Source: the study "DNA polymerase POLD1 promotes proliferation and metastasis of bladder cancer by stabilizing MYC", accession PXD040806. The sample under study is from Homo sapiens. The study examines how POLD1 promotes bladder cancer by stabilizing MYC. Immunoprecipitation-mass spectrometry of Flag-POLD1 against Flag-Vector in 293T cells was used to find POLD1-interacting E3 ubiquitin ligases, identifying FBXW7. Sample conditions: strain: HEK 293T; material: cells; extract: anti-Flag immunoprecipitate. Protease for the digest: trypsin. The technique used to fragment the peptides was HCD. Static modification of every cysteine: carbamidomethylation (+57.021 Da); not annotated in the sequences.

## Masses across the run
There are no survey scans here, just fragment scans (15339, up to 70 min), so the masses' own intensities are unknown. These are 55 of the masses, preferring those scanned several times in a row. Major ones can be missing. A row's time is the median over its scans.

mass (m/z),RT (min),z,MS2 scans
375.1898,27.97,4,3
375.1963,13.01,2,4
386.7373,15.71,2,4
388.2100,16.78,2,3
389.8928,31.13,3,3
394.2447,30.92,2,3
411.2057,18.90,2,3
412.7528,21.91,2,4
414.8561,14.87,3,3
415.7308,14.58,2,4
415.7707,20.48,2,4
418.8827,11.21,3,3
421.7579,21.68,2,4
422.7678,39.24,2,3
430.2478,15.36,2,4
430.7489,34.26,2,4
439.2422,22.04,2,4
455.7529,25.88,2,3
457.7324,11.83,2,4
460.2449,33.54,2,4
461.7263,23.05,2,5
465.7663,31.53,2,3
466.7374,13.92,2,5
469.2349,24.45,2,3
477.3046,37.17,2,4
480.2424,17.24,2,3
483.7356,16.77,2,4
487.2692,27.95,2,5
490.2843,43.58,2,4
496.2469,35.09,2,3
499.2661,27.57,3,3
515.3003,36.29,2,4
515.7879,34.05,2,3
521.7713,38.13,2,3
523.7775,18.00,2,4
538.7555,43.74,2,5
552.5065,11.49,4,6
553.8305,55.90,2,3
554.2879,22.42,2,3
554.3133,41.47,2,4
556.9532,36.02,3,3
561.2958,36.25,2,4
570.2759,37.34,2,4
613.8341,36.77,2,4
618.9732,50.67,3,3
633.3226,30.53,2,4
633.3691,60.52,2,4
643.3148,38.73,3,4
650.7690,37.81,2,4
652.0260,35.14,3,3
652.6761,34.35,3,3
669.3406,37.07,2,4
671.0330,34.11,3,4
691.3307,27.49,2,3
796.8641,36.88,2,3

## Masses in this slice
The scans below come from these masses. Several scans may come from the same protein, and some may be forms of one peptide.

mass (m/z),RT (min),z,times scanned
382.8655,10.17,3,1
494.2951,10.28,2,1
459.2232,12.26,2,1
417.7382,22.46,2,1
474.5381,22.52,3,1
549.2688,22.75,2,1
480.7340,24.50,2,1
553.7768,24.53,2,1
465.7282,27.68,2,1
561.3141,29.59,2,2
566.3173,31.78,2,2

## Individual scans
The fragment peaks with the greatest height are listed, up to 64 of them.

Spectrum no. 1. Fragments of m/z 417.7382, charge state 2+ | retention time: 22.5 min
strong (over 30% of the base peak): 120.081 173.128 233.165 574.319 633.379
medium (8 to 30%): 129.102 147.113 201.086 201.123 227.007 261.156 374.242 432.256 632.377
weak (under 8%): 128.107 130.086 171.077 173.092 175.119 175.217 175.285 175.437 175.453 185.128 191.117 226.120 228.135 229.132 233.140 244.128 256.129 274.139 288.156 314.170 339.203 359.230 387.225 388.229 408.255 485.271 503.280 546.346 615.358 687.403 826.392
Proposed peptide: FLAELNK, probability 75% / FIAEVQK, probability 20%
From: Titin (TTN, Q8WZ42), if the peptide is right
Fragment annotation under the best match:
147.113 y1 +K
374.242 y3 +LN
503.280 y4 +E
687.403 y6 +LA
261.156 b2 +FL
574.319 b5 +AEL
129.102 y1-H2O
130.086 y1-NH3
244.128 y2-NH3
485.271 y4-H2O
233.165 a2
173.092 int AE-CO
185.128 int LA
201.086 int AE
228.135 int LN
314.170 int LAE
120.081 immonium F

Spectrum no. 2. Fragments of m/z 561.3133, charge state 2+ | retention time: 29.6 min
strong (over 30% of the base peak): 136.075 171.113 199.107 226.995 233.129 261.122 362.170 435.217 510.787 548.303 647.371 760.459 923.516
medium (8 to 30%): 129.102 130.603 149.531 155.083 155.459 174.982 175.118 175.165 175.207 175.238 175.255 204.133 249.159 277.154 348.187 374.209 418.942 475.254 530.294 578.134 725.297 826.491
Proposed peptide: TPYIVLSGSGK, probability 99%
From: U4/U6.U5 tri-snRNP-associated protein 1 (SART1, O43290)
Fragment annotation:
204.133 y2 +GK
348.187 y4 +GS
435.217 y5 +S
548.303 y6 +L
647.371 y7 +V
760.459 y8 +I
923.516 y9 +Y
510.787 y10^2+ +P
199.107 b2 +TP
362.170 b3 +Y
475.254 b4 +I
129.102 y1-H2O
530.294 y6-H2O
171.113 a2
233.129 int PY-CO
249.159 int YI-CO
261.122 int PY
277.154 int YI
374.209 int PYI
136.075 immonium Y

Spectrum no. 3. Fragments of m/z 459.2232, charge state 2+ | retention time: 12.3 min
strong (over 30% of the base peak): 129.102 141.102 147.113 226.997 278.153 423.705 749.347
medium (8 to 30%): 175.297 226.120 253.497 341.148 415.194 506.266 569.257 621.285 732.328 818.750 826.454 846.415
Proposed peptide: APQDVEMK, probability 99%
From: Uncharacterized protein C11orf98 (C11orf98, E9PRG8) (or a close relative)
Fragment annotation:
147.113 y1 +K
278.153 y2 +M
506.266 y4 +VE
621.285 y5 +D
749.347 y6 +Q
846.415 y7 +P
423.705 y7^2+
129.102 y1-H2O
732.328 y6-NH3
415.194 y7-NH3^2+
141.102 a2
226.120 int PQ
569.257 int PQDVE

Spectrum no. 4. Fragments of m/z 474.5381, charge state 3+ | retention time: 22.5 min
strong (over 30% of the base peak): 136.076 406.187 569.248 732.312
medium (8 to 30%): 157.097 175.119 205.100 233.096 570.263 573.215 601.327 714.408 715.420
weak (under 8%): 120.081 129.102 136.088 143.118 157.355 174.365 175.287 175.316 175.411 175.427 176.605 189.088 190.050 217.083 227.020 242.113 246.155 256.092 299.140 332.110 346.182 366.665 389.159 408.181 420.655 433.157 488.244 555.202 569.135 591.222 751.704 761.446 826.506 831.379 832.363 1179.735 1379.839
Proposed peptide: TSEDSAVYYCAR, probability 99%
Fragment annotation:
175.119 y1 +R
246.155 y2 +A
406.187 y3 +C
569.248 y4 +Y
732.312 y5 +Y
366.665 y5^2+
831.379 y6 +V
189.088 b2 +TS
433.157 b4 +ED
591.222 b6 +SA
389.159 y3-NH3
573.215 b6-H2O
217.083 int SE
332.110 int SED
136.076 immonium Y

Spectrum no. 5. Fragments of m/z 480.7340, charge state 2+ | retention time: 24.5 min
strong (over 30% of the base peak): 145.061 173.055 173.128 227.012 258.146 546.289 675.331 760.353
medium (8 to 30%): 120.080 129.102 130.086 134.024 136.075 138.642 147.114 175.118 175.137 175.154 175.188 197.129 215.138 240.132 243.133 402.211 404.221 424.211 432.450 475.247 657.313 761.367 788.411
Proposed peptide: DGIEIEER, probability 98%
From: Titin (TTN, Q8WZ42)
Fragment annotation:
175.118 y1 +R
546.289 y4 +IEE
675.331 y5 +E
788.411 y6 +I
173.055 b2 +DG
657.313 b6
145.061 a2
258.146 a3
215.138 int IE-CO
243.133 int IE

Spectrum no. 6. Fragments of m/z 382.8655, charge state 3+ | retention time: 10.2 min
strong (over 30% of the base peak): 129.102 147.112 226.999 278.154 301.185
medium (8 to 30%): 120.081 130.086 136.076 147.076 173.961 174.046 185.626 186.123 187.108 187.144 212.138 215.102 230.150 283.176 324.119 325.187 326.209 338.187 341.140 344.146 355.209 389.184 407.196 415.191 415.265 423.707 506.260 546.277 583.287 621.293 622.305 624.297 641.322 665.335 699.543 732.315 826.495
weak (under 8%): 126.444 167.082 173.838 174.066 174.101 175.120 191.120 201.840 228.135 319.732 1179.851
Relative to scan 3, this peptide measures about 229.14 Da heavier. Recurring here: that scan's y1, y2, y4, y5 and y7^2+.
Proposed peptide: TKAPQDVEMK, probability 99%
From: Uncharacterized protein C11orf98 (C11orf98, E9PRG8)
Fragment annotation:
147.112 y1 +K
278.154 y2 +M
407.196 y3 +E
506.260 y4 +V
621.293 y5 +D
423.707 y7^2+ +PQ
230.150 b2 +TK
301.185 b3 +A
641.322 b6 +PQD
129.102 y1-H2O
130.086 y1-NH3
389.184 y3-H2O
732.315 y6-NH3
415.191 y7-NH3^2+
212.138 b2-H2O
283.176 b3-H2O
624.297 b6-NH3
187.108 int DV-CO
215.102 int DV
344.146 int DVE

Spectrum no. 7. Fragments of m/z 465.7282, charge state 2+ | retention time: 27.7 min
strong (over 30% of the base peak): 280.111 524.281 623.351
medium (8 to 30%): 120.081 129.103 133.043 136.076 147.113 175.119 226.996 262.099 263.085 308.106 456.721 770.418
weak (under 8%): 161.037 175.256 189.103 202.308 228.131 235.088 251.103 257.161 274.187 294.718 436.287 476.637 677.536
Proposed peptide: CFVSYVR, probability 99%
From: Probable ATP-dependent RNA helicase DDX10 (DDX10, Q13206)
Fragment annotation:
175.119 y1 +R
274.187 y2 +V
524.281 y4 +SY
623.351 y5 +V
770.418 y6 +F
308.106 b2 +CF
257.161 y2-NH3
133.043 a1
280.111 a2
456.721 p-H2O^2+
251.103 int SY
120.081 immonium F
136.076 immonium Y

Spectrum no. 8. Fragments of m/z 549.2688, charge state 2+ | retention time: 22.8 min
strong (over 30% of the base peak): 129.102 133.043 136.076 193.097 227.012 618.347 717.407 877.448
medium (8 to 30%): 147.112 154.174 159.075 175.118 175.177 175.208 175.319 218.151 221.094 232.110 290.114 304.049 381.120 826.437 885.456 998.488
Proposed peptide: GYCVEGTLAK, probability 99%
From: Cleavage and polyadenylation specificity factor subunit 3 (CPSF3, Q9UKF6)
Fragment annotation:
147.112 y1 +K
218.151 y2 +A
618.347 y6
717.407 y7 +V
877.448 y8 +C
221.094 b2 +GY
381.120 b3 +C
129.102 y1-H2O
193.097 a2
159.075 int GT
133.043 immonium C(cam)
136.076 immonium Y

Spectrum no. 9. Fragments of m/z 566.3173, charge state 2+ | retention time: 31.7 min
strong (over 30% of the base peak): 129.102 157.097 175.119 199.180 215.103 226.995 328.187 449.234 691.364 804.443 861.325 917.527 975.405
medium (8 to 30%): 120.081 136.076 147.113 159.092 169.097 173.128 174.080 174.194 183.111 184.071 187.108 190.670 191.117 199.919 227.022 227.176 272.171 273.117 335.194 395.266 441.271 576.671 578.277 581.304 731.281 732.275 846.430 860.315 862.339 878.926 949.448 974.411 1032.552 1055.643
Proposed peptide: VDLILENTSK, probability 99%
From: Ribosome biogenesis protein NOP53 (NOP53, Q9NZM5)
Fragment annotation:
147.113 y1 +K
335.194 y3 +TS
449.234 y4 +N
578.277 y5 +E
691.364 y6 +L
804.443 y7 +I
917.527 y8 +L
1032.552 y9 +D
215.103 b2 +VD
328.187 b3 +L
441.271 b4 +I
129.102 y1-H2O
187.108 a2

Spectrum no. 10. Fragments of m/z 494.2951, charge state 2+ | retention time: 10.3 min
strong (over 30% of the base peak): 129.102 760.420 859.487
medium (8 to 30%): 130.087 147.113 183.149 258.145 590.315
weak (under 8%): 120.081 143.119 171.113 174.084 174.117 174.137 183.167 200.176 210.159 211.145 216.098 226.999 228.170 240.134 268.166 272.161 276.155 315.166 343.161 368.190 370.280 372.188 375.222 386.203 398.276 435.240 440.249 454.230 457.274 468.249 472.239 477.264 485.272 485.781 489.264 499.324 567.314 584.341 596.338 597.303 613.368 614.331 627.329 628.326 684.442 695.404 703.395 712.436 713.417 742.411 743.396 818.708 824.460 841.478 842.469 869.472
Proposed peptide: KVGDALKEK, probability 99%
From: Protein Wnt-5a (WNT5A, P41221)
Fragment annotation:
147.113 y1 +K
276.155 y2 +E
703.395 y6
760.420 y7 +G
859.487 y8 +V
228.170 b2 +KV
584.341 b6
712.436 b7 +K
841.478 b8 +E
129.102 y1-H2O
130.087 y1-NH3
258.145 y2-H2O
499.324 y4-H2O
742.411 y7-H2O
743.396 y7-NH3
842.469 y8-NH3
210.159 b2-H2O
211.145 b2-NH3
268.166 b3-NH3
454.230 b5-NH3
567.314 b6-NH3
695.404 b7-NH3
200.176 a2
684.442 a7
485.781 p-NH3^2+
343.161 int VGDA

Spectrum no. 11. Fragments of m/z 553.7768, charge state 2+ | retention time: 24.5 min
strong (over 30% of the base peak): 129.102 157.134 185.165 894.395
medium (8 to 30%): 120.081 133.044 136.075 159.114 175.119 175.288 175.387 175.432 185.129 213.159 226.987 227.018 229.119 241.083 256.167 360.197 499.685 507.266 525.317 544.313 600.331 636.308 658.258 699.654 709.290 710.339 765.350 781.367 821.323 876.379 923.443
Proposed peptide: LVEEEFGQR, probability 99%
From: U4/U6.U5 tri-snRNP-associated protein 1 (SART1, O43290)
Fragment annotation:
175.119 y1 +R
360.197 y3 +GQ
507.266 y4 +F
636.308 y5 +E
765.350 y6 +E
894.395 y7 +E
213.159 b2 +LV
876.379 y7-H2O
185.165 a2
229.119 int VE
120.081 immonium F

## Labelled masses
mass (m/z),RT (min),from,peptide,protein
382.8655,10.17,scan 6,TKAPQDVEMK,C11orf98
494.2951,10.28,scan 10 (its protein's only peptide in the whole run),KVGDALKEK,WNT5A (rests on one peptide)
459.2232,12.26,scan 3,APQDVEMK,C11orf98 (or a close relative)
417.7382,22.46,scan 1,FLAELNK (uncertain),"TTN, if the peptide is right"
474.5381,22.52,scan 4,TSEDSAVYYCAR,-
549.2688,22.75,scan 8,GYCVEGTLAK,CPSF3
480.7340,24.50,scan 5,DGIEIEER,TTN
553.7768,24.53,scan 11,LVEEEFGQR,SART1
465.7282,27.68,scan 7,CFVSYVR,DDX10
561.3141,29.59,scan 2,TPYIVLSGSGK,SART1
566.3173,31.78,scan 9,VDLILENTSK,NOP53

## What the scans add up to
- Scans 2 and 11: 2 peptides of U4/U6.U5 tri-snRNP-associated protein 1 (SART1, O43290). These scans cover residues 236-244 and 781-791 of its 800 residues.
- Scans 3 and 6: 2 peptides of Uncharacterized protein C11orf98 (C11orf98, E9PRG8). These scans cover residues 108-117 of its 123 residues. 1 of the peptides could also come from a close relative.